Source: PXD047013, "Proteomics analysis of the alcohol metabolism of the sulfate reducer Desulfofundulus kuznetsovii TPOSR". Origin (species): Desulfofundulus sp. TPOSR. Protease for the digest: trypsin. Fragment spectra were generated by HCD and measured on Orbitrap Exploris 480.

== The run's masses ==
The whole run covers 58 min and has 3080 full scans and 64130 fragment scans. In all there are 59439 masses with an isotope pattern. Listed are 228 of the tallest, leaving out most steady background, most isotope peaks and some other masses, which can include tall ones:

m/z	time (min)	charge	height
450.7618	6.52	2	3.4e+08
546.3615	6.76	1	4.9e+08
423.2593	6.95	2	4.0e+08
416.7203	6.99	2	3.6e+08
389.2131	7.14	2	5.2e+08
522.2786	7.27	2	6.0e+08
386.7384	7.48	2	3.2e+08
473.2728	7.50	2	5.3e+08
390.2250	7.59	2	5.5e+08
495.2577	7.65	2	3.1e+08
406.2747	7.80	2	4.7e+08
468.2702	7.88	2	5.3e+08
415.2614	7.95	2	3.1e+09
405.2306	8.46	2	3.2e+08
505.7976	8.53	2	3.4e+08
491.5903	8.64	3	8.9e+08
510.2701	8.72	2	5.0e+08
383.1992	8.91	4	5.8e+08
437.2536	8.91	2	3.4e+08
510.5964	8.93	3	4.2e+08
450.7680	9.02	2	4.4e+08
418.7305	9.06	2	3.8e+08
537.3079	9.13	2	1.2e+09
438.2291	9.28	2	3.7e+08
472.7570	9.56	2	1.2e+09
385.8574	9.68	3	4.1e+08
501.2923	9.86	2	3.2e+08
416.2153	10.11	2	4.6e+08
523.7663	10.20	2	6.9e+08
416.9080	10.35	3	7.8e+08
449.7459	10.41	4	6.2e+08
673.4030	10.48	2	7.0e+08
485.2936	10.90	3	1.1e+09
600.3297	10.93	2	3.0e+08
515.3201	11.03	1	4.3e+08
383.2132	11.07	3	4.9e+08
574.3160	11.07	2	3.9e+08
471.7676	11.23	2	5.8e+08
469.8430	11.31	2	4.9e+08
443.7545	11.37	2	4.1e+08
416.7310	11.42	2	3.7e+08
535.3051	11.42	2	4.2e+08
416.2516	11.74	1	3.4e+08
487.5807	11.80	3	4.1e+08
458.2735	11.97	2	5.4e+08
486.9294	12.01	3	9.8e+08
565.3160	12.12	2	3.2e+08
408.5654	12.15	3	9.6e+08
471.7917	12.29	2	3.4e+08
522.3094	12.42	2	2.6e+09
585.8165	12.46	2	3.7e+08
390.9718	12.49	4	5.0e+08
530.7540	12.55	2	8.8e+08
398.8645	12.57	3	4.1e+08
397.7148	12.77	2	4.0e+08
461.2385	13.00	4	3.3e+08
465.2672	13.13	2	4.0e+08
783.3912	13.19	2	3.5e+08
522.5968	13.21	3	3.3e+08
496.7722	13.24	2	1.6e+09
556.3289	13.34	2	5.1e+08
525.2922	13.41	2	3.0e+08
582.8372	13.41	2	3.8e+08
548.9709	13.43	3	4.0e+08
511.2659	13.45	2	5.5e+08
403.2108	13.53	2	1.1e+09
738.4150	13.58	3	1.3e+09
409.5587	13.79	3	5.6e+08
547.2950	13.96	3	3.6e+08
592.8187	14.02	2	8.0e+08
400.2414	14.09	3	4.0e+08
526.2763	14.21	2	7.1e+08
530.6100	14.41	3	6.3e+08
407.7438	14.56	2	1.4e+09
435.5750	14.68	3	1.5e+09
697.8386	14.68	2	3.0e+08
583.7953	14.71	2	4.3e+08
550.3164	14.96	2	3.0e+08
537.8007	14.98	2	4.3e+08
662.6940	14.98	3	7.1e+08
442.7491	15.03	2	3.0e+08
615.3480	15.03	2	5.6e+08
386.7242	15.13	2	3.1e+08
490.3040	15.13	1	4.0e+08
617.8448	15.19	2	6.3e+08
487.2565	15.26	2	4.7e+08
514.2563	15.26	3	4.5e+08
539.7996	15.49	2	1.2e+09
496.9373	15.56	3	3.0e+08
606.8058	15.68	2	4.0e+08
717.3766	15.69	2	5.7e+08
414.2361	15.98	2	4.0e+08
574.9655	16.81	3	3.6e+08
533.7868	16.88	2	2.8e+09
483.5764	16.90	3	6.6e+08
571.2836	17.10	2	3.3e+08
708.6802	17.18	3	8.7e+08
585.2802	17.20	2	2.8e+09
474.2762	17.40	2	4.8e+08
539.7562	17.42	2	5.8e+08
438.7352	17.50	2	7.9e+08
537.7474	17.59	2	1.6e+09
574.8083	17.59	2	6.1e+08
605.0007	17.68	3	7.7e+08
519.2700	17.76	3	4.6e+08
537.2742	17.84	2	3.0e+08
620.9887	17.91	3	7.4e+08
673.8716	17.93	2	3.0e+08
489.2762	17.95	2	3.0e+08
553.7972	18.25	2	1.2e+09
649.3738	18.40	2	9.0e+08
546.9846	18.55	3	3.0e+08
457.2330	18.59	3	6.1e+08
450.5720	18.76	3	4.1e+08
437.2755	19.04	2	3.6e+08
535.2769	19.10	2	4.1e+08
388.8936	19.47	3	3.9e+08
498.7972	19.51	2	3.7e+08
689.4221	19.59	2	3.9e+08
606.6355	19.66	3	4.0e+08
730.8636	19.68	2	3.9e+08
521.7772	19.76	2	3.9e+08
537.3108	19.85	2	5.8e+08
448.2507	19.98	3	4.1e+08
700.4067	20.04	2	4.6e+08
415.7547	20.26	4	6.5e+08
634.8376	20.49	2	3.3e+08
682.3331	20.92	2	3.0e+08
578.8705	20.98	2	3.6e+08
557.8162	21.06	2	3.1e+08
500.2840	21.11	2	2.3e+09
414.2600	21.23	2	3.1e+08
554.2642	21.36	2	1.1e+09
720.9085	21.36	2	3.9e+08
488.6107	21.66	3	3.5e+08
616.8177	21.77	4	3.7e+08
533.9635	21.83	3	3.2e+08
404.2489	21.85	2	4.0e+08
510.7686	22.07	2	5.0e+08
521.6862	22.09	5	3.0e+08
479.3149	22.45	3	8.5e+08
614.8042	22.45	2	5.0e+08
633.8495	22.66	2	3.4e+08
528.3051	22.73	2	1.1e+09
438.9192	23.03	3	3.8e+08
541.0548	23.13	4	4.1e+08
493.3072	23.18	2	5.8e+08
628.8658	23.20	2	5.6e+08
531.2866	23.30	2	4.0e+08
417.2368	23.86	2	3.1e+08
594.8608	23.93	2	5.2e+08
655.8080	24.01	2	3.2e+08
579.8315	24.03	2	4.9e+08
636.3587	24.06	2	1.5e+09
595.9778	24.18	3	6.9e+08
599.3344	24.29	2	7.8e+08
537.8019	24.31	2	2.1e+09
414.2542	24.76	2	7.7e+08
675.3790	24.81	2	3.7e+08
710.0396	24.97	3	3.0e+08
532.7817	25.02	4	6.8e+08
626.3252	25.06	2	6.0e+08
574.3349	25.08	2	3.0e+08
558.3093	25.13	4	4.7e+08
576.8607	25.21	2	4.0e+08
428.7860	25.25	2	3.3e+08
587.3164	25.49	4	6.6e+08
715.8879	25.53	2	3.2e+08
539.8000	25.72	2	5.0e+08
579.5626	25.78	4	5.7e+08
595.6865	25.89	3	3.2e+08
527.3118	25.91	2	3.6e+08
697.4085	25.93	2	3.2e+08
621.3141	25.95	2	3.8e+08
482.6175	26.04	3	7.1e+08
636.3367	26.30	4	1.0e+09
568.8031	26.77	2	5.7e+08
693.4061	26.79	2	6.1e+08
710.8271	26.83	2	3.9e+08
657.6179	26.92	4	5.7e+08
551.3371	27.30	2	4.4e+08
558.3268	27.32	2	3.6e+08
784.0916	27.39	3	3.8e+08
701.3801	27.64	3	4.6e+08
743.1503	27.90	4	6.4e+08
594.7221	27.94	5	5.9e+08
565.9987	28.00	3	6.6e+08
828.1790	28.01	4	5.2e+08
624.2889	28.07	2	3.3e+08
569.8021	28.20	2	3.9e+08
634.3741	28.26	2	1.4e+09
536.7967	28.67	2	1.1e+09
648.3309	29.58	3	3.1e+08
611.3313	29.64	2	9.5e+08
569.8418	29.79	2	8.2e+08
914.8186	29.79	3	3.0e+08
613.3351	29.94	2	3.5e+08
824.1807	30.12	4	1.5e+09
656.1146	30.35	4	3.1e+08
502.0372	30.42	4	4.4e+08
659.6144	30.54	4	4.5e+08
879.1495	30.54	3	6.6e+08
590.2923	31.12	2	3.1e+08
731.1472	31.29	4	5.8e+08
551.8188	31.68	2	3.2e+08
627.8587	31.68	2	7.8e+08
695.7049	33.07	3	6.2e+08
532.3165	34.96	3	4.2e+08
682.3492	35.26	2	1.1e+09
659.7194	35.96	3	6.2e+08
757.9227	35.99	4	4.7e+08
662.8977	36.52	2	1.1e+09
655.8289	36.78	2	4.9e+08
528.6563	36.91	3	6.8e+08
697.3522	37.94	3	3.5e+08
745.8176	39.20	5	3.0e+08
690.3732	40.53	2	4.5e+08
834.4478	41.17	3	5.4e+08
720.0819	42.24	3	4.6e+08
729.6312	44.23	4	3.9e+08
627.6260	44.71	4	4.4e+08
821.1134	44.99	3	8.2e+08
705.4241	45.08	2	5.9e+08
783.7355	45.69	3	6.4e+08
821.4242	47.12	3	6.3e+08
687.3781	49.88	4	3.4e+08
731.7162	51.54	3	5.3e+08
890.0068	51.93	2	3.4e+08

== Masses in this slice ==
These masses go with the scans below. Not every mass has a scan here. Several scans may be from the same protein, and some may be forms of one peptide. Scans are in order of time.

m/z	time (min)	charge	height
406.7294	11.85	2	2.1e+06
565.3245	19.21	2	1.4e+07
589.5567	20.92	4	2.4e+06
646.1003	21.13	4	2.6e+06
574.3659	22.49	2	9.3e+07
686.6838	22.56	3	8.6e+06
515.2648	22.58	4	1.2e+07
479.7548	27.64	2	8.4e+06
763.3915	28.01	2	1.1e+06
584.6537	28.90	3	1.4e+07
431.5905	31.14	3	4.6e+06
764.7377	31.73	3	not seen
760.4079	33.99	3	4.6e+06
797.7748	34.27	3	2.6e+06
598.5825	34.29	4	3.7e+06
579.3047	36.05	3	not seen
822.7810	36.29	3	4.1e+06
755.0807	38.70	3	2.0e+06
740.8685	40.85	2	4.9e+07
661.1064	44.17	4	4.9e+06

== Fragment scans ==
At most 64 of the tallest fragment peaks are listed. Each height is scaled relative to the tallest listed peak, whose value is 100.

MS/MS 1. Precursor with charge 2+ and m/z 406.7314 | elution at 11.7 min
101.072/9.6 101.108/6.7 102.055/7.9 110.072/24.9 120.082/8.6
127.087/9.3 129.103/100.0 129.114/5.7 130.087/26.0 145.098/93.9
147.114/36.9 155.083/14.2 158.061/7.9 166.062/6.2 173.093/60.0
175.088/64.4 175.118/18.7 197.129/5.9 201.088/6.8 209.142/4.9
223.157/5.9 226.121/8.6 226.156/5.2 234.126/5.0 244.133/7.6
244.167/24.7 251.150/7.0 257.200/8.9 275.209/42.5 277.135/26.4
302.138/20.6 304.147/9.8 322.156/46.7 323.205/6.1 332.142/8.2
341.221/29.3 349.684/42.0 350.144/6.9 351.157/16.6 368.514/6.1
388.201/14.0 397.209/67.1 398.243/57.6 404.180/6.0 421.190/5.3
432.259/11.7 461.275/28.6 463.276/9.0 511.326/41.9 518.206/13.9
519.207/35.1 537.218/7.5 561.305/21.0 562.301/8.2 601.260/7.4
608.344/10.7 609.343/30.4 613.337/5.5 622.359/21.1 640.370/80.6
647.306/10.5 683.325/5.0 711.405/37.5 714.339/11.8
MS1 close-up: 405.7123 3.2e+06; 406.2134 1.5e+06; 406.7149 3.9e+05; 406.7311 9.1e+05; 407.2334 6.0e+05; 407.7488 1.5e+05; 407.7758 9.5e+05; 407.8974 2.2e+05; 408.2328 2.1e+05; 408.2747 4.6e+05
Proposed peptide: TAEIGPPK
Assignment confidence: 99%
Interpreted peaks: [(129.103, "y1-H2O"), (145.098, "a2"), (640.370, "y6"), (397.209, "b4-H2O"), (173.093, "b2"), (398.243, "y4"), (511.326, "y5"), (711.405, "y7"), (147.114, "y1"), (341.221, "y3"), (130.087, "y1-NH3"), (244.167, "y2"), (622.359, "y6-H2O"), (302.138, "b3"), (155.083, "b2-H2O"), (102.055, "Imm-E"), (201.088, "AE internal"), (101.108, "Imm-K"), (226.156, "y2-H2O")]

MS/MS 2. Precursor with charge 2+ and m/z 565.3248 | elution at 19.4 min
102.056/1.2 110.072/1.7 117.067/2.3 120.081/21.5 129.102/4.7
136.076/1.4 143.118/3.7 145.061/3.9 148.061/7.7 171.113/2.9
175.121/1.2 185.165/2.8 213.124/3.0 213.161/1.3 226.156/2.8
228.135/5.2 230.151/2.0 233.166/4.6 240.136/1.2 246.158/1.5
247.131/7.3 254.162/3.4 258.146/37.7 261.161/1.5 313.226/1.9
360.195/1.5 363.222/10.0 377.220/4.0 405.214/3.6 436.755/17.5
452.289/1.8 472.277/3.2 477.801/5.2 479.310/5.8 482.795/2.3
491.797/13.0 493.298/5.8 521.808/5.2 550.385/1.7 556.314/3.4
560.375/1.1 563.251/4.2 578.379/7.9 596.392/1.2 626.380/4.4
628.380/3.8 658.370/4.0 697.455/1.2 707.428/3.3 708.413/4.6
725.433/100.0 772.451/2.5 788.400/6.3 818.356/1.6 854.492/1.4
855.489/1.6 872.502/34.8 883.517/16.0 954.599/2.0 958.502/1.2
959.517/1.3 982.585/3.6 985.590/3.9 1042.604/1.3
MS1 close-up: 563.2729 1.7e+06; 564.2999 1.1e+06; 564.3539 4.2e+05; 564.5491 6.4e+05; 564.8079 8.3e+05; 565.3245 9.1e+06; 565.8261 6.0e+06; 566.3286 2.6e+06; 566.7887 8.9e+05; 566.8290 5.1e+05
Proposed peptide: SGLFPRPKVE
Assignment confidence: 99%
Interpreted peaks: [(725.433, "y6"), (258.146, "b3"), (872.502, "y7"), (120.081, "Imm-F"), (436.755, "y7++"), (883.517, "b8"), (491.797, "b9++"), (363.222, "y6++"), (578.379, "PRPKV internal"), (148.061, "y1"), (247.131, "y2"), (493.298, "y8++"), (479.310, "PRPK internal"), (521.808, "y9++"), (233.166, "LF-CO internal"), (708.413, "y6-NH3"), (377.220, "a4"), (658.370, "b6"), (145.061, "b2"), (985.590, "y8"), (628.380, "y5"), (143.118, "GL-CO internal"), (982.585, "b9"), (405.214, "b4"), (556.314, "precursor-H2O++"), (254.162, "PR internal"), (707.428, "y6-H2O"), (472.277, "y4"), (171.113, "GL internal"), (226.156, "PK internal"), (482.795, "b9-H2O++"), (117.067, "a2"), (230.151, "a3"), (261.161, "LF internal"), (854.492, "y7-H2O"), (1042.604, "y9"), (102.056, "Imm-E"), (240.136, "b3-H2O")]

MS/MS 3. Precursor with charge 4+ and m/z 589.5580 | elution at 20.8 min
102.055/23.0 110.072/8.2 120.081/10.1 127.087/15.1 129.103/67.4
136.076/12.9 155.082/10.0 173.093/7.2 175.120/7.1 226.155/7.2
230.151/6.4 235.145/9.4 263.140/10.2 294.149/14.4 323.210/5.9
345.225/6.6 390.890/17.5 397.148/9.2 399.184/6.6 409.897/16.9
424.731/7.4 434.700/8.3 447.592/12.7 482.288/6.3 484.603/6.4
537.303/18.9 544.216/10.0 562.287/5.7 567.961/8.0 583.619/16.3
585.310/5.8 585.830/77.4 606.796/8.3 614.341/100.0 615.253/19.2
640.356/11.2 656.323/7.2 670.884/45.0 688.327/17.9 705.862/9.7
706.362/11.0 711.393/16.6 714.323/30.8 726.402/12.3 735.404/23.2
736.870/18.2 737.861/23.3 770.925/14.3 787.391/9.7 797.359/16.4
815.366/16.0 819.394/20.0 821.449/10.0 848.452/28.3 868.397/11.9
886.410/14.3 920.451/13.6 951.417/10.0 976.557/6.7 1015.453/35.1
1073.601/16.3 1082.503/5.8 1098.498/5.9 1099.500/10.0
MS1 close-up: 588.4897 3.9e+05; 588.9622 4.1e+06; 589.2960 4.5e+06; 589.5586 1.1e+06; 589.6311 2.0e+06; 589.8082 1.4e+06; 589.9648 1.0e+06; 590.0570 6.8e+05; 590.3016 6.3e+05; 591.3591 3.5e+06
Proposed peptide: DSGHFAVTAEIGPPKHASAHGIR
Assignment confidence: 99%
Interpreted peaks: [(614.341, "y12++"), (585.830, "y11++"), (670.884, "y13++"), (1015.453, "b10"), (714.323, "b7"), (848.452, "y8"), (735.404, "y14++"), (102.055, "Imm-E"), (615.253, "b6"), (537.303, "y10++"), (390.890, "y11+++"), (409.897, "y12+++"), (711.393, "y7"), (797.359, "b8-H2O"), (1073.601, "y10"), (815.366, "b8"), (127.087, "GP-CO internal"), (886.410, "b9"), (770.925, "y15++"), (447.592, "y13+++"), (726.402, "y14-H2O++"), (868.397, "b9-H2O"), (640.356, "y6"), (120.081, "Imm-F"), (544.216, "b5"), (821.449, "y16++"), (155.082, "GP internal"), (397.148, "b4"), (434.700, "b9-H2O++"), (110.072, "Imm-H"), (424.731, "y8++"), (226.155, "PK internal"), (173.093, "TA internal"), (175.120, "y1"), (976.557, "y9"), (345.225, "y3"), (399.184, "b8-H2O++"), (482.288, "y4"), (323.210, "PPK internal")]

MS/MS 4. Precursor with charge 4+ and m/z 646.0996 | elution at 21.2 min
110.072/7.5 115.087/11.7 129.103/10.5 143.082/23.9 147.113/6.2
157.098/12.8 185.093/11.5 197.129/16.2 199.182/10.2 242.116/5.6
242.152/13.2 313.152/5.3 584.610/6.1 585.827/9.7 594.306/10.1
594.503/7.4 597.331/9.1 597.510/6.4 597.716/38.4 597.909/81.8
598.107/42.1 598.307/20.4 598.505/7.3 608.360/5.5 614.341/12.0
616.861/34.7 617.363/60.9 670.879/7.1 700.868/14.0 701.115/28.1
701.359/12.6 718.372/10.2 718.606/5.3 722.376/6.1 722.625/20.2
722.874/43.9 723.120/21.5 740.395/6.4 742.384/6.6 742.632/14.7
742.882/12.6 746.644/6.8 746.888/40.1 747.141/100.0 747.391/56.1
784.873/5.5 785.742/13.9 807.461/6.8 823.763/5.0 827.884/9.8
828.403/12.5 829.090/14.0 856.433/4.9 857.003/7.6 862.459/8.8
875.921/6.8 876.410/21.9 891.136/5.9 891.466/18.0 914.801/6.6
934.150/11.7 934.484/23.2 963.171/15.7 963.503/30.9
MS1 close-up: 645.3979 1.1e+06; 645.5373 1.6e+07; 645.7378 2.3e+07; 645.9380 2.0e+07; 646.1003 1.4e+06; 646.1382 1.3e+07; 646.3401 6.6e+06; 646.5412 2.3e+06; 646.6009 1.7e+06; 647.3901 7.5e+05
Against scan 3, the neutral mass is about 226.17 Da heavier. Shared peaks include scan 3's y11++, y12++ and y13++.
Proposed peptide: LLDSGHFAVTAEIGPPKHASAHGIR
Assignment confidence: 90%
Interpreted peaks: [(747.391, "y22+++"), (785.742, "y23+++"), (614.341, "y12++"), (199.182, "a2"), (718.372, "y21+++"), (585.827, "y11++"), (862.459, "y17-NH3++"), (110.072, "Imm-H"), (670.879, "y13++")]

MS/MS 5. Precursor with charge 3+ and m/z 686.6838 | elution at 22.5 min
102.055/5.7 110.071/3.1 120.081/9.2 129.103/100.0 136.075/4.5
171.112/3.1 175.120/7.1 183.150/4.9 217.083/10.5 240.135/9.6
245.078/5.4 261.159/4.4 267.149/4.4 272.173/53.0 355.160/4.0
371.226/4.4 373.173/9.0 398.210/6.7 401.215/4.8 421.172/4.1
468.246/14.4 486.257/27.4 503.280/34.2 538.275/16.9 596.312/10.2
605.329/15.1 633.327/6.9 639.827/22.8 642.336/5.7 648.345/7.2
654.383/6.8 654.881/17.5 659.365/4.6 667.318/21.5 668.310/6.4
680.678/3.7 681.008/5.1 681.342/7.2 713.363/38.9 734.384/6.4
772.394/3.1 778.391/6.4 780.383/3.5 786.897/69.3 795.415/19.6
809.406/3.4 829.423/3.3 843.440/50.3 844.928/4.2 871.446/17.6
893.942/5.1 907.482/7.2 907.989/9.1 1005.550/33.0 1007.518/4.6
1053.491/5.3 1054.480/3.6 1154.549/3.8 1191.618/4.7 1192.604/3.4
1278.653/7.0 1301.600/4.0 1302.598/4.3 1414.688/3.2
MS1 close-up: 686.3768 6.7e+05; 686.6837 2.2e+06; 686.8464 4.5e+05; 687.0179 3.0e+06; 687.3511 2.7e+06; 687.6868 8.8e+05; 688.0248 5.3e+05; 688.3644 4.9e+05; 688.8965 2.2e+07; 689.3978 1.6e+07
Proposed peptide: no reliable match

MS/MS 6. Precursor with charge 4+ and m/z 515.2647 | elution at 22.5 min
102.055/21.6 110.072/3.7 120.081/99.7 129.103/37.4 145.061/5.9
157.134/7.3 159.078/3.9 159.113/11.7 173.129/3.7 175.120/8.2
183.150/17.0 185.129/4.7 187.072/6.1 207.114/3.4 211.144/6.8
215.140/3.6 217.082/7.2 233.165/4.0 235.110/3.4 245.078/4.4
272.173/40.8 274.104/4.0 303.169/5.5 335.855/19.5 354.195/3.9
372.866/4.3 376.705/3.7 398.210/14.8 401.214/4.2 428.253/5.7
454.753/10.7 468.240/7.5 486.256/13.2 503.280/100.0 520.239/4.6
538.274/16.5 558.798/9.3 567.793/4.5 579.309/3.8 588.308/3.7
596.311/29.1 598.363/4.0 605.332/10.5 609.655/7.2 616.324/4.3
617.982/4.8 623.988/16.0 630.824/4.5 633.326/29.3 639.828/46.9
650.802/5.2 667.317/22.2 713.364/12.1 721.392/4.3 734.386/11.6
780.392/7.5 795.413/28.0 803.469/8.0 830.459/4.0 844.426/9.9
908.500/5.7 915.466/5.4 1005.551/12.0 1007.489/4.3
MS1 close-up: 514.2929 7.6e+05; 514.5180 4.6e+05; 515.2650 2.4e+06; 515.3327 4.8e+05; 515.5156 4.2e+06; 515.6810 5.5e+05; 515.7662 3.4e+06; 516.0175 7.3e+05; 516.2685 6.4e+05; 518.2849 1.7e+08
Proposed peptide: unassigned

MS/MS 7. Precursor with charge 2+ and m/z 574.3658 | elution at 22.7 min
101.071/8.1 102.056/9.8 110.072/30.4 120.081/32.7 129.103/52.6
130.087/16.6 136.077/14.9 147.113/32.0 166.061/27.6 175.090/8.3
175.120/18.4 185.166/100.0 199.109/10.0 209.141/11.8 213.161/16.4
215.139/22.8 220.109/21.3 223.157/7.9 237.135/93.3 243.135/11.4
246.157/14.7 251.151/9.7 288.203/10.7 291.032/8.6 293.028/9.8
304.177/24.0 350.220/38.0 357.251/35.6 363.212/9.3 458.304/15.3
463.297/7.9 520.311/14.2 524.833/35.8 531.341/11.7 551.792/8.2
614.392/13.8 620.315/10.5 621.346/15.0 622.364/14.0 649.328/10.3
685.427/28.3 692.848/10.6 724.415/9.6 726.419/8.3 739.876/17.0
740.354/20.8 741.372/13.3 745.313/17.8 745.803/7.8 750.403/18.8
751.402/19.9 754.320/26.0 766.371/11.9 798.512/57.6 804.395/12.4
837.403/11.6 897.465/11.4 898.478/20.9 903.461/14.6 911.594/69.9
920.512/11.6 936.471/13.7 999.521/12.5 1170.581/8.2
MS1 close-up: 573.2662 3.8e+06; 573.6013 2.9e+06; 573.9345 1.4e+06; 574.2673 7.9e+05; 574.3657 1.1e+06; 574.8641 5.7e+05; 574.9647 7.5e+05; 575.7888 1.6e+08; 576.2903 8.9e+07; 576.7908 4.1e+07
Proposed peptide: VHILAGVTPLK
Assignment confidence: 99%
Interpreted peaks: [(237.135, "b2"), (911.594, "y9"), (798.512, "y8"), (129.103, "y1-H2O"), (350.220, "b3"), (524.833, "y10++"), (357.251, "y3"), (147.113, "y1"), (110.072, "Imm-H"), (685.427, "y7"), (130.087, "y1-NH3"), (458.304, "y4"), (614.392, "y6"), (209.141, "a2")]

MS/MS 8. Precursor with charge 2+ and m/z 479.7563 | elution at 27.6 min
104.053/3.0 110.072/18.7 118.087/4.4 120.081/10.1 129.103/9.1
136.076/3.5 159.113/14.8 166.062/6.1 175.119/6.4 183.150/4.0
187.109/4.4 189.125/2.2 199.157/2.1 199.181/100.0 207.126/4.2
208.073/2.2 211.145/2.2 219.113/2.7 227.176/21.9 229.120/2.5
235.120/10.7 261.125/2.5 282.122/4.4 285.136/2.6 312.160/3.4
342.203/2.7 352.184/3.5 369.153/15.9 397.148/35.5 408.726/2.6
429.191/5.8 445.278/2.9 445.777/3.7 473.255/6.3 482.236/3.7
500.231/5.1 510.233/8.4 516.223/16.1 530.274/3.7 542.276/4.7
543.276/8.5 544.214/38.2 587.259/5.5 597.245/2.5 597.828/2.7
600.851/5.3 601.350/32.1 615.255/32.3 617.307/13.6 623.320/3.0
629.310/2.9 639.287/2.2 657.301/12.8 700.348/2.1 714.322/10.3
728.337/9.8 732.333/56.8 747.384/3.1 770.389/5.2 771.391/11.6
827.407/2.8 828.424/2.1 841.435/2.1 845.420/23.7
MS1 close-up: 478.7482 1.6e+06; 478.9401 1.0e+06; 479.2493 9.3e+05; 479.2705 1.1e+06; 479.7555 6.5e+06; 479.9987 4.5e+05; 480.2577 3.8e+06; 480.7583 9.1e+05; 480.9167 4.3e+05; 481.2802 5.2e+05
Proposed peptide: LLDSGHFAV
Assignment confidence: 99%
Interpreted peaks: [(199.181, "a2"), (732.333, "y7"), (397.148, "DSGH internal"), (845.420, "y8"), (227.176, "b2"), (110.072, "Imm-H"), (617.307, "y6"), (714.322, "y7-H2O"), (120.081, "Imm-F"), (473.255, "y4"), (429.191, "SGHF internal"), (770.389, "b7"), (118.087, "y1"), (282.122, "SGH internal"), (530.274, "y5"), (312.160, "b6++"), (623.320, "b6"), (827.407, "y8-H2O"), (219.113, "FA internal"), (342.203, "b3"), (285.136, "HF internal"), (229.120, "LD internal"), (189.125, "y2"), (841.435, "b8")]

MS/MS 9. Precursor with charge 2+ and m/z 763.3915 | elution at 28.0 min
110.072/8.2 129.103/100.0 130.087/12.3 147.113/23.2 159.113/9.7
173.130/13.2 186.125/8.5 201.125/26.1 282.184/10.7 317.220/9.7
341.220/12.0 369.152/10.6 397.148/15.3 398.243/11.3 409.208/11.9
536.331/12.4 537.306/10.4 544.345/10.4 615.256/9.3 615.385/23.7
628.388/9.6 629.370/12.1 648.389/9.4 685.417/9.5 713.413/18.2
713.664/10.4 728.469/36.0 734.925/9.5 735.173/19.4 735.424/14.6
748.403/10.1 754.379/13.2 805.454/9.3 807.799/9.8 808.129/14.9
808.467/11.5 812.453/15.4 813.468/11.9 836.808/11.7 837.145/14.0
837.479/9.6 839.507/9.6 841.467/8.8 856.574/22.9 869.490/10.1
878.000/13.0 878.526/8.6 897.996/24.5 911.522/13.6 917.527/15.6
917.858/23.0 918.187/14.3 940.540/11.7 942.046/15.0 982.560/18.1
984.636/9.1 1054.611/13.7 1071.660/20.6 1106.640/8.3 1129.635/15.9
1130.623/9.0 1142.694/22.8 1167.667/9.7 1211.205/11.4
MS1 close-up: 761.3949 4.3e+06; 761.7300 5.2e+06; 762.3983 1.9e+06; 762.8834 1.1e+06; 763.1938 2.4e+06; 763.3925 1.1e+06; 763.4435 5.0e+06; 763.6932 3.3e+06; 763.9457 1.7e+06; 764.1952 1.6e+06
Compared with scan 1, this peptide measures about 713.32 Da heavier. Shared peaks include scan 1's y1, y3 and y4.
Proposed peptide: DSGHFAVTAEIGPPK
Assignment confidence: 99%
Interpreted peaks: [(129.103, "y1-H2O"), (147.113, "y1"), (982.560, "y10"), (1129.635, "y11"), (812.453, "y8"), (397.148, "b4"), (911.522, "y9"), (754.379, "precursor-H2O++"), (130.087, "y1-NH3"), (341.220, "y3"), (398.243, "y4"), (369.152, "a4"), (615.256, "b6"), (110.072, "Imm-H")]

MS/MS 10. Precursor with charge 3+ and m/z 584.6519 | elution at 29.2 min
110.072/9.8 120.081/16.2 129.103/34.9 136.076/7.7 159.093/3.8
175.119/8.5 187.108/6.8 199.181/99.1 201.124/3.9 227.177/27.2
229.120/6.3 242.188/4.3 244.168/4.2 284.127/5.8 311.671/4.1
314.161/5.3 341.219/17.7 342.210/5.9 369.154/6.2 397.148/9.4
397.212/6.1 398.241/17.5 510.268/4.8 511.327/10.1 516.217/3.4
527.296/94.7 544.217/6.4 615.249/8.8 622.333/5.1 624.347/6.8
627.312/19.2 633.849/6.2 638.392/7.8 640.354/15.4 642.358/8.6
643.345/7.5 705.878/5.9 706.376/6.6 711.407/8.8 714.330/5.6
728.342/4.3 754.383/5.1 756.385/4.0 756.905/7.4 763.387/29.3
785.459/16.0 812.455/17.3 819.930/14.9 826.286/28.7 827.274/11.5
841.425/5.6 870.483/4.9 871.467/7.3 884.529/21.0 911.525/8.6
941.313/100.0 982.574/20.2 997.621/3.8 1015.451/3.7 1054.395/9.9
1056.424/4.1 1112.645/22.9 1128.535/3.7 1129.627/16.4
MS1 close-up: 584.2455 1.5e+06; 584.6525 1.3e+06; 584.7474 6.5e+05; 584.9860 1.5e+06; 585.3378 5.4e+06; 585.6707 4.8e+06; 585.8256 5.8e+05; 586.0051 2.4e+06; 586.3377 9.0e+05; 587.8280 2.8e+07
Relative to scan 9, this peptide measures about 226.17 Da heavier. The peaks in common include that scan's y3, y4, y8, y9, y10 and y11. Shifted by that mass: scan 9's b6 to 841.425 (b8 here).
Proposed peptide: LLDSGHFAVTAEIGPPK
Assignment confidence: 99%
Interpreted peaks: [(199.181, "a2"), (129.103, "y1-H2O"), (763.387, "y15++"), (227.177, "b2"), (982.574, "y10"), (341.219, "y3"), (398.241, "y4"), (812.455, "y8"), (1129.627, "y11"), (120.081, "Imm-F"), (819.930, "y16++"), (511.327, "y5"), (110.072, "Imm-H"), (397.148, "DSGH internal"), (711.407, "y7"), (911.525, "y9"), (706.376, "b14++"), (633.849, "y12++"), (397.212, "EIGP internal"), (705.878, "y14++"), (841.425, "b8"), (754.383, "y15-H2O++"), (244.168, "y2")]

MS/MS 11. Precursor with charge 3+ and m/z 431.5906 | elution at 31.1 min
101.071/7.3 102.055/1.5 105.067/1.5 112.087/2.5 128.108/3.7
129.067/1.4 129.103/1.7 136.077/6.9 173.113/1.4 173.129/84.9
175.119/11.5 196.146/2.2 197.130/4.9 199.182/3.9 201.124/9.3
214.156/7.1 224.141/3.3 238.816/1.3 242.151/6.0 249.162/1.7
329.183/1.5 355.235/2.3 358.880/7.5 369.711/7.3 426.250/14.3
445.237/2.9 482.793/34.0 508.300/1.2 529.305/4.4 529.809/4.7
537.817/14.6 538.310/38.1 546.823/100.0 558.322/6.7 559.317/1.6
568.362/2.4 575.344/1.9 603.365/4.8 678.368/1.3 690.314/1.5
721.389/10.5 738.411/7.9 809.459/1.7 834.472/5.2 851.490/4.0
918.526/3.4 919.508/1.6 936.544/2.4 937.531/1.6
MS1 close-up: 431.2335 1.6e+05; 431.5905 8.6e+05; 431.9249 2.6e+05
Proposed peptide: SIQLIYLMRR
Assignment confidence: 99%
Interpreted peaks: [(546.823, "y8++"), (173.129, "a2"), (538.310, "y8-NH3++"), (482.793, "y7++"), (426.250, "y6++"), (175.119, "y1"), (721.389, "y5-NH3"), (201.124, "b2"), (738.411, "y5"), (101.071, "Imm-Q"), (369.711, "y5++"), (214.156, "IQ-CO internal"), (136.077, "Imm-Y"), (558.322, "y4-NH3"), (242.151, "IQ internal"), (834.472, "y6-NH3"), (603.365, "y9++"), (851.490, "y6"), (445.237, "y3-NH3"), (112.087, "Imm-R-NH3"), (355.235, "IQL internal"), (575.344, "y4"), (329.183, "b3")]

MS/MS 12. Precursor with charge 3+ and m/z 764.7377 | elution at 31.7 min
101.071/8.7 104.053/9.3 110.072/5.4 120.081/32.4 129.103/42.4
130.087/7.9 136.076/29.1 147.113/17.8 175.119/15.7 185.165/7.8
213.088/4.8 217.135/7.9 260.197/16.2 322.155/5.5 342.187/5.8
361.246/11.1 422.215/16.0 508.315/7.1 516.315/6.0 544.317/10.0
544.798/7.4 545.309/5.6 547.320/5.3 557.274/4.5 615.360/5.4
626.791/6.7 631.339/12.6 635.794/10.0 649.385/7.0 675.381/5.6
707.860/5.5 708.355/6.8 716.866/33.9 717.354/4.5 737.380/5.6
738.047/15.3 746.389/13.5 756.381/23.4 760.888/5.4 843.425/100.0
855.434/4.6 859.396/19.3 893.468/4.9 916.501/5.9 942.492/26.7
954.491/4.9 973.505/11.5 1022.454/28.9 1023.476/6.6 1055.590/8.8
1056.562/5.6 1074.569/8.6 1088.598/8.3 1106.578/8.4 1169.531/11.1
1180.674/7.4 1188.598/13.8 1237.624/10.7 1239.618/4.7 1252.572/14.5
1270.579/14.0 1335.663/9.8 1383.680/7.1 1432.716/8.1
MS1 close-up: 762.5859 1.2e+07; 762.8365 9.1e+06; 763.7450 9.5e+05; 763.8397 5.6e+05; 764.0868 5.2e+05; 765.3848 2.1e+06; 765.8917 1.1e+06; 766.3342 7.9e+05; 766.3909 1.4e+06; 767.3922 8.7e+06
Proposed peptide: AAKYLQTSVSGMIVPDDIVER
Assignment confidence: 90%
Interpreted peaks: [(843.425, "y7"), (716.866, "b14-NH3++"), (136.076, "Imm-Y"), (942.492, "y8"), (422.215, "y7++"), (175.119, "y1"), (631.339, "y5"), (1237.624, "b12"), (104.053, "Imm-M"), (1055.590, "y9"), (101.071, "Imm-Q"), (1106.578, "b11"), (544.798, "b11-H2O++"), (516.315, "y4"), (675.381, "b6"), (547.320, "b5")]

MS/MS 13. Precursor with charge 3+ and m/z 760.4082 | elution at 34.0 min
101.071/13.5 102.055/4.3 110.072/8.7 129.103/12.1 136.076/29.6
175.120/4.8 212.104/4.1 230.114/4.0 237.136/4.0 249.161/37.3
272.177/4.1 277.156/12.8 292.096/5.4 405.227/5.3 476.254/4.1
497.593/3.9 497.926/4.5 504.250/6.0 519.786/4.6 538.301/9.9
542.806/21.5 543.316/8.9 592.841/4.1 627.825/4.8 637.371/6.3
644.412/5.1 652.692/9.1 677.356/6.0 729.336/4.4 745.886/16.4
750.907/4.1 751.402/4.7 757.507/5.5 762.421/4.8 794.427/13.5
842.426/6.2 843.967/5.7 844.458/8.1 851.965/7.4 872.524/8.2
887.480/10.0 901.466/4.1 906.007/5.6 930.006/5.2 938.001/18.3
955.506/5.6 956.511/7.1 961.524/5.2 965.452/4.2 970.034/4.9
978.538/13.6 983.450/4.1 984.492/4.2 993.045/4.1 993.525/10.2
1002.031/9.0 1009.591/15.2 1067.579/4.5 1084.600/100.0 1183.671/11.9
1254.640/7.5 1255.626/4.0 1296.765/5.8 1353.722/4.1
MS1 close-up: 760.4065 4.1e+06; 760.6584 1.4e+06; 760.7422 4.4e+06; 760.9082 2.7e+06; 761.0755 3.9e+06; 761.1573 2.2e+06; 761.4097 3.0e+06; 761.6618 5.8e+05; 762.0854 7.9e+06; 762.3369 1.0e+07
Proposed peptide: YLQTSVSGM[+15.9949]IVPDDIVERLK
Assignment confidence: 99%
Interpreted peaks: [(1084.600, "y9"), (249.161, "a2"), (136.076, "Imm-Y"), (542.806, "y9++"), (938.001, "y17++"), (794.427, "y14++"), (101.071, "Imm-Q"), (277.156, "b2"), (129.103, "y1-H2O"), (1183.671, "y10"), (993.525, "y18-NH3++"), (887.480, "y16++"), (1002.031, "y18++"), (872.524, "y7"), (1296.765, "y11"), (843.967, "y15++"), (906.007, "y17-CH4SO++"), (292.096, "SGM[+15.9949] internal"), (644.412, "y5"), (970.034, "y18-CH4SO++"), (1067.579, "y9-NH3"), (102.055, "Imm-E"), (965.452, "b9-H2O"), (983.450, "b9"), (750.907, "y13++"), (212.104, "QT-H2O internal"), (230.114, "QT internal")]

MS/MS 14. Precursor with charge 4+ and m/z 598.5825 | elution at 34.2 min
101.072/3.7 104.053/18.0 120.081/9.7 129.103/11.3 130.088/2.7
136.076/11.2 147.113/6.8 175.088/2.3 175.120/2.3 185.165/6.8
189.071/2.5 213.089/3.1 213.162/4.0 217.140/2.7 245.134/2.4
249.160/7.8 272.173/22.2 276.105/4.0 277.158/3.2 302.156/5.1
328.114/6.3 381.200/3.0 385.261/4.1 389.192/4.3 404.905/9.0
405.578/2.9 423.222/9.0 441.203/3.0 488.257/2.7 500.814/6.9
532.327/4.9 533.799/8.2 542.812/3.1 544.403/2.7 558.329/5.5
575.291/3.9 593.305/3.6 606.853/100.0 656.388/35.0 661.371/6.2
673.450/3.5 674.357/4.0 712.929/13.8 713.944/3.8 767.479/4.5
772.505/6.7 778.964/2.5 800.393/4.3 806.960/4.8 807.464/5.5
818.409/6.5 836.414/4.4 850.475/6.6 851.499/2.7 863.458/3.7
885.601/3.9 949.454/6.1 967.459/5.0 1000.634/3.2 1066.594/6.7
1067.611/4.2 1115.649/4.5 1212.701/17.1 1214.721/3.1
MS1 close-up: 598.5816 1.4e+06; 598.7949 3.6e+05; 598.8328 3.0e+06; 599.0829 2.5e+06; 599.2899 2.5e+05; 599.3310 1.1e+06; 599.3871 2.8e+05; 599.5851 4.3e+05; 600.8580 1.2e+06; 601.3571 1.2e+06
Against scan 13, the neutral mass is about 112.10 Da heavier. The peaks in common include scan 13's b2. Shifted by that mass, divided by the ion's charge: that scan's y13++ to 806.960 (y14++ here), y14++ to 850.475 (y15++ here).
Proposed peptide: YLQTSVSGMIVPDDIVERLKK
Assignment confidence: 99%
Interpreted peaks: [(606.853, "y10++"), (656.388, "y11++"), (104.053, "Imm-M"), (1212.701, "y10"), (712.929, "y12++"), (129.103, "y1-H2O"), (136.076, "Imm-Y"), (404.905, "y10+++"), (249.160, "a2"), (500.814, "y8++"), (147.113, "y1"), (185.165, "IV-CO internal"), (772.505, "y6"), (850.475, "y15++"), (818.409, "b8-H2O"), (328.114, "PDD internal"), (949.454, "b9-H2O"), (558.329, "y9++"), (807.464, "y14++ iso1"), (302.156, "GMI internal"), (967.459, "b9"), (806.960, "y14++"), (1115.649, "y9"), (836.414, "b8"), (213.162, "IV internal"), (276.105, "SGM internal"), (674.357, "b6-H2O"), (575.291, "b5-H2O"), (885.601, "y7"), (101.072, "Imm-Q"), (1000.634, "y8"), (277.158, "b2"), (213.089, "PD internal"), (441.203, "PDDI internal"), (217.140, "MI-CO internal"), (488.257, "b4-H2O"), (544.403, "y4"), (130.088, "y1-NH3"), (189.071, "GM internal"), (245.134, "MI internal")]

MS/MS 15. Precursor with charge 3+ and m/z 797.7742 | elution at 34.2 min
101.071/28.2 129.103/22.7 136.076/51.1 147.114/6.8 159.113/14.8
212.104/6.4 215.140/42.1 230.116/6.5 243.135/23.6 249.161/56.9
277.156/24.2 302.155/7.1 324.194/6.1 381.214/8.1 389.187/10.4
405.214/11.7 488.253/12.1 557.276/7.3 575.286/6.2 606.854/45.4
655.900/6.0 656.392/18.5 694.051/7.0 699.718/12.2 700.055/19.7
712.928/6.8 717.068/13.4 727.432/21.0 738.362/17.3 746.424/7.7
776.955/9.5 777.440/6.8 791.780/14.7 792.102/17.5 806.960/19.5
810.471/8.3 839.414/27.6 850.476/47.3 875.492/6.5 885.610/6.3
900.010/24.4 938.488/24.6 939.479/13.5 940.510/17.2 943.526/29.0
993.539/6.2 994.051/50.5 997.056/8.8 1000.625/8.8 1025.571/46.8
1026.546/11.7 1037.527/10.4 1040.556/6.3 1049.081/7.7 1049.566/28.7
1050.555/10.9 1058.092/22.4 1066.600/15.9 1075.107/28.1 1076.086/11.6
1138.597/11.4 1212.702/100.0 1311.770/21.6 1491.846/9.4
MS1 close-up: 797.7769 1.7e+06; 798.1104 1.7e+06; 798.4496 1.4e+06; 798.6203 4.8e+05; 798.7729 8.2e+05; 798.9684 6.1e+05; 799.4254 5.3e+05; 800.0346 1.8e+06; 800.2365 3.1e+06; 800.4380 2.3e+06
The same neutral mass as scan 14, at another charge and at about the same time. Recurring here: that scan's y1, y8, y10, y10++, y11++, y12++, y14++ and y15++.
Proposed peptide: YLQTSVSGMIVPDDIVERLKK
Assignment confidence: 99%
Interpreted peaks: [(1212.702, "y10"), (249.161, "a2"), (136.076, "Imm-Y"), (994.051, "y18++"), (850.476, "y15++"), (606.854, "y10++"), (943.526, "y17++"), (1049.566, "y19-NH3++"), (101.071, "Imm-Q"), (900.010, "y16++"), (277.156, "b2"), (129.103, "y1-H2O"), (1058.092, "y19++"), (1311.770, "y11"), (806.960, "y14++"), (656.392, "y11++"), (792.102, "precursor-NH3+++"), (791.780, "precursor-H2O+++"), (488.253, "b4-H2O"), (405.214, "b3"), (1050.555, "b19-NH3++"), (389.187, "SGMI internal"), (1000.625, "y8"), (1049.081, "y19-H2O++"), (302.155, "GMI internal"), (147.114, "y1"), (712.928, "y12++"), (230.116, "QT internal"), (212.104, "QT-H2O internal"), (575.286, "b5-H2O")]

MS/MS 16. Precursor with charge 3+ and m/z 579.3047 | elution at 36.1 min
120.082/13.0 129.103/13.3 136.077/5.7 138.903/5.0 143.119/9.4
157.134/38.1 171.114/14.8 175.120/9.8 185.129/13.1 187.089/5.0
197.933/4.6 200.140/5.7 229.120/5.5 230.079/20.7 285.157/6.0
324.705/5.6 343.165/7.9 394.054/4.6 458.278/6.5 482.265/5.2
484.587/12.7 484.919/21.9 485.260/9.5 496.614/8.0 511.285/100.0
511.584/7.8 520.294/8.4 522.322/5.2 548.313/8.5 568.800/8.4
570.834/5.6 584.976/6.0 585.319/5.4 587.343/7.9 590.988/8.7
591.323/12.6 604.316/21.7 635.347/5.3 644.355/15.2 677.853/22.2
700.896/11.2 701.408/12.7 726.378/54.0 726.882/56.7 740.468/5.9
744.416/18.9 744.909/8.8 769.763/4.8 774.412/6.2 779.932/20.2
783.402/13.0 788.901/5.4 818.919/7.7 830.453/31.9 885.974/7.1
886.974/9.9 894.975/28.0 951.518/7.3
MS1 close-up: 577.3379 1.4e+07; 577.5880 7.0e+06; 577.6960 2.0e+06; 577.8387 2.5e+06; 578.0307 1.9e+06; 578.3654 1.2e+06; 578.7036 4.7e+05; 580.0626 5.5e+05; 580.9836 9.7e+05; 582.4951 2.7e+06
Proposed peptide: VANPFADPFEFRVAR
Assignment confidence: 99%
Interpreted peaks: [(511.285, "y8++"), (726.882, "y12++ iso1"), (726.378, "y12++"), (677.853, "y11++"), (484.919, "y12+++ iso1"), (604.316, "y10++"), (171.114, "b2"), (120.082, "Imm-F"), (783.402, "y13++"), (484.587, "y12+++"), (175.120, "y1"), (143.119, "a2"), (568.800, "y9++"), (818.919, "y14++"), (285.157, "b3"), (324.705, "y5++")]

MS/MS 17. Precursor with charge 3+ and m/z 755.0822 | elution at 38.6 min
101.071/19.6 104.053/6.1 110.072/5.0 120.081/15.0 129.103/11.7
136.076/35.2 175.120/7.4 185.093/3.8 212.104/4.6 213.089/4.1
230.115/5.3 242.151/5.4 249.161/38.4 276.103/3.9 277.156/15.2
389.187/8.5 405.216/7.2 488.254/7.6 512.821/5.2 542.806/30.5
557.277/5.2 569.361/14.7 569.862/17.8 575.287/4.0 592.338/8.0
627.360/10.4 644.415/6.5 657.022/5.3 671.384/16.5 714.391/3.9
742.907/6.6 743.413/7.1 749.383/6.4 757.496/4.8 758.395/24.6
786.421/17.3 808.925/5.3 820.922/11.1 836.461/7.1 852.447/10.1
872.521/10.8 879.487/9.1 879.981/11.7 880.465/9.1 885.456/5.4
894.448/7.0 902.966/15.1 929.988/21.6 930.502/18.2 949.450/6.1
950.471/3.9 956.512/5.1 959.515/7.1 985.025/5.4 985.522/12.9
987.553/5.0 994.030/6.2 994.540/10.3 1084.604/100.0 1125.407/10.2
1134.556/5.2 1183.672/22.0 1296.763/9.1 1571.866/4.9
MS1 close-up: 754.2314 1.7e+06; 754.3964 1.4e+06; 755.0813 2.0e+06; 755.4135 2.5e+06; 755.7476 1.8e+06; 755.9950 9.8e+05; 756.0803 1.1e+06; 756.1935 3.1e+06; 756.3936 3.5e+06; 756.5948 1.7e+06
Compared with scan 13, this peptide measures about 15.98 Da lighter. Recurring here: that scan's b2, y5, y7, y9, y9++, y10 and y11. Moved by the same mass, divided by the ion's charge: that scan's y13++ to 742.907, y14++ to 786.421, y16++ to 879.487, y18++ to 994.030.
Proposed peptide: YLQTSVSGMIVPDDIVERLK
Assignment confidence: 90%
Interpreted peaks: [(1084.604, "y9"), (249.161, "a2"), (136.076, "Imm-Y"), (542.806, "y9++"), (1183.672, "y10"), (929.988, "y17++"), (101.071, "Imm-Q"), (786.421, "y14++"), (277.156, "b2"), (985.522, "y18-NH3++"), (129.103, "y1-H2O"), (872.521, "y7"), (994.540, "y18++ iso1"), (879.487, "y16++"), (1296.763, "y11"), (389.187, "SGMI internal"), (592.338, "y10++"), (488.254, "b4-H2O"), (405.216, "b3"), (743.413, "y13++ iso1"), (742.907, "y13++"), (644.415, "y5"), (749.383, "precursor-NH3+++"), (994.030, "y18++"), (104.053, "Imm-M"), (949.450, "b9-H2O"), (242.151, "LQ internal"), (985.025, "y18-H2O++"), (230.115, "QT internal"), (987.553, "y8"), (1571.866, "y14"), (757.496, "y6"), (212.104, "QT-H2O internal"), (213.089, "PD internal"), (575.287, "b5-H2O"), (714.391, "y12++"), (276.103, "SGM internal"), (185.093, "PD-CO internal")]

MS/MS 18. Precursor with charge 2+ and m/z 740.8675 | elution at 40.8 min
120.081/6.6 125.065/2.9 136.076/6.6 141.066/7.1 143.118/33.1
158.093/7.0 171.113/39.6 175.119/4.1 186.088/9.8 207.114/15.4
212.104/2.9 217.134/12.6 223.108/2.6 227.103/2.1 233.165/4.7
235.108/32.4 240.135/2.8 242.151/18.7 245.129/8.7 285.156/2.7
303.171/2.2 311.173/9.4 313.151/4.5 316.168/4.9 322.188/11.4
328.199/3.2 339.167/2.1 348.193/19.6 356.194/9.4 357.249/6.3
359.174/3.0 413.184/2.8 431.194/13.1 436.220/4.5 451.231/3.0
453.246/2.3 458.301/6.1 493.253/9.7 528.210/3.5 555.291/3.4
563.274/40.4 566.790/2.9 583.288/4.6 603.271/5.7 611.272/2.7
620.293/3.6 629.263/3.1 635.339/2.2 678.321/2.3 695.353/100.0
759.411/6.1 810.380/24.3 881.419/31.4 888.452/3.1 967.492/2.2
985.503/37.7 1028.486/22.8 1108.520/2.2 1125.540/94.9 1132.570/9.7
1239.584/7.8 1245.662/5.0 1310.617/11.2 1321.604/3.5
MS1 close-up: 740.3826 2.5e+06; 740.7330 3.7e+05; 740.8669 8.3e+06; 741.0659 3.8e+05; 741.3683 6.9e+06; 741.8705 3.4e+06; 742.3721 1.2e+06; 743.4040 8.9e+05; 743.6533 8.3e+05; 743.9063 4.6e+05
Proposed peptide: AVANPFADPFEFR
Assignment confidence: 99%
Interpreted peaks: [(695.353, "y5"), (1125.540, "y9"), (563.274, "y9++"), (171.113, "b2"), (143.118, "a2"), (881.419, "y7"), (810.380, "y6"), (1028.486, "y8"), (242.151, "b3"), (431.194, "PFAD internal"), (217.134, "PF-CO internal"), (322.188, "y2"), (1310.617, "y11"), (186.088, "AN internal"), (356.194, "b4"), (245.129, "PF internal"), (1239.584, "y10"), (158.093, "y1-NH3"), (120.081, "Imm-F"), (316.168, "PFA internal"), (583.288, "b6-NH3"), (436.220, "b5-NH3"), (175.119, "y1"), (620.293, "y10++"), (328.199, "a4"), (359.174, "NPF internal"), (451.231, "y3"), (212.104, "NP internal"), (285.156, "VAN internal"), (453.246, "b5"), (678.321, "y5-NH3"), (1108.520, "y9-NH3"), (339.167, "b4-NH3")]

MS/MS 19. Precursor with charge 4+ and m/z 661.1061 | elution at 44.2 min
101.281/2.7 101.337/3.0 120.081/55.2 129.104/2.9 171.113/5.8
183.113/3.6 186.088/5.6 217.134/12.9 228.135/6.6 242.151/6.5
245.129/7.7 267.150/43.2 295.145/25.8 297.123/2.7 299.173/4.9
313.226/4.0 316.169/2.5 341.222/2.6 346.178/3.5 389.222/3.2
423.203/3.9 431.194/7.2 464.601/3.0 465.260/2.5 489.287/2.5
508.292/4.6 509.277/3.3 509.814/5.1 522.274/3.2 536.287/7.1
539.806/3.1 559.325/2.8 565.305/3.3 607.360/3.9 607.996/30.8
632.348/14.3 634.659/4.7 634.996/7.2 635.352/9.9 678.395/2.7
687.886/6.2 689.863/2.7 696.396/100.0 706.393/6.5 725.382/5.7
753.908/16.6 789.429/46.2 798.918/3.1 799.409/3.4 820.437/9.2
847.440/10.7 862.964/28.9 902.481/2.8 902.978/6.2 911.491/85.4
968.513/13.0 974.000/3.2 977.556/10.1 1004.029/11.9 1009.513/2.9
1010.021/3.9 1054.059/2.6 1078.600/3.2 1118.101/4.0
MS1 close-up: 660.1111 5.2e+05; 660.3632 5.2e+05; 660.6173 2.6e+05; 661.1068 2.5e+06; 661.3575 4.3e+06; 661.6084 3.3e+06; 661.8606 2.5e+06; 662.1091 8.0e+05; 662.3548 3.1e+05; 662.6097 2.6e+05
Proposed peptide: FFIGAVANPFADPFEFRVARLEK
Assignment confidence: 90%
Interpreted peaks: [(696.396, "y11++"), (911.491, "y15++"), (120.081, "Imm-F"), (789.429, "y13++"), (267.150, "a2"), (607.996, "y15+++"), (862.964, "y14++"), (295.145, "b2"), (753.908, "y12++"), (968.513, "y16++"), (217.134, "PF-CO internal"), (1004.029, "y17++"), (635.352, "b6"), (820.437, "b8"), (245.129, "PF internal"), (431.194, "PFAD internal"), (536.287, "b5"), (228.135, "GAV internal"), (242.151, "IGA internal"), (706.393, "b7"), (902.978, "y15-NH3++"), (687.886, "y11-NH3++"), (171.113, "IG internal"), (186.088, "AN internal"), (509.814, "y8++"), (299.173, "GAVA internal"), (508.292, "a5"), (607.360, "a6"), (389.222, "FIGA internal"), (464.601, "y11+++"), (129.104, "y1-H2O"), (902.481, "y15-H2O++"), (678.395, "a7"), (341.222, "IGAV internal"), (316.169, "PFA internal")]

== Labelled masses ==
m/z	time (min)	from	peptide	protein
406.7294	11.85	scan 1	TAEIGPPK	Methylenetetrahydrofolate reductase (A0A1M6DLP4)
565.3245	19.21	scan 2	SGLFPRPKVE	Methylenetetrahydrofolate reductase (A0A1M6DLP4)
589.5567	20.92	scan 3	DSGHFAVTAEIGPPKHASAHGIR	Methylenetetrahydrofolate reductase (A0A1M6DLP4)
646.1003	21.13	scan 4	LLDSGHFAVTAEIGPPKHASAHGIR	Methylenetetrahydrofolate reductase (A0A1M6DLP4)
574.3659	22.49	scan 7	VHILAGVTPLK	Methylenetetrahydrofolate reductase (A0A1M6DLP4)
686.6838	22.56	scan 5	unassigned	-
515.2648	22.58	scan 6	unassigned	-
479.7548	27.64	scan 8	LLDSGHFAV	Methylenetetrahydrofolate reductase (A0A1M6DLP4)
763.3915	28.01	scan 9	DSGHFAVTAEIGPPK	Methylenetetrahydrofolate reductase (A0A1M6DLP4)
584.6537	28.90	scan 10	LLDSGHFAVTAEIGPPK	Methylenetetrahydrofolate reductase (A0A1M6DLP4)
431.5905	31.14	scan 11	SIQLIYLMRR	Methylenetetrahydrofolate reductase (A0A1M6DLP4)
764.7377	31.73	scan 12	AAKYLQTSVSGMIVPDDIVER	Methylenetetrahydrofolate reductase (A0A1M6DLP4)
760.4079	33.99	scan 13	YLQTSVSGM[+15.9949]IVPDDIVERLK	Methylenetetrahydrofolate reductase (A0A1M6DLP4)
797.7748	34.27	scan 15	YLQTSVSGMIVPDDIVERLKK	Methylenetetrahydrofolate reductase (A0A1M6DLP4)
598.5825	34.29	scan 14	YLQTSVSGMIVPDDIVERLKK	Methylenetetrahydrofolate reductase (A0A1M6DLP4)
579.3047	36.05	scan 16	VANPFADPFEFRVAR	Methylenetetrahydrofolate reductase (A0A1M6DLP4)
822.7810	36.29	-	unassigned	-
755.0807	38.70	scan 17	YLQTSVSGMIVPDDIVERLK	Methylenetetrahydrofolate reductase (A0A1M6DLP4)
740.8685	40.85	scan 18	AVANPFADPFEFR	Methylenetetrahydrofolate reductase (A0A1M6DLP4)
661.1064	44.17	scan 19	FFIGAVANPFADPFEFRVARLEK	Methylenetetrahydrofolate reductase (A0A1M6DLP4)

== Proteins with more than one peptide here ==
- Scans 1, 2, 3, 4, 7, 8, 9, 10, 11, 12, 13, 14, 15, 16, 17, 18 and 19: 15 peptides of Methylenetetrahydrofolate reductase (SAMN02745219_00964, A0A1M6DLP4, Desulfofundulus thermosubterraneus). These scans cover residues 10-34, 128-137, 157-179, 215-225, 229-252 and 298-307 of its 307 residues.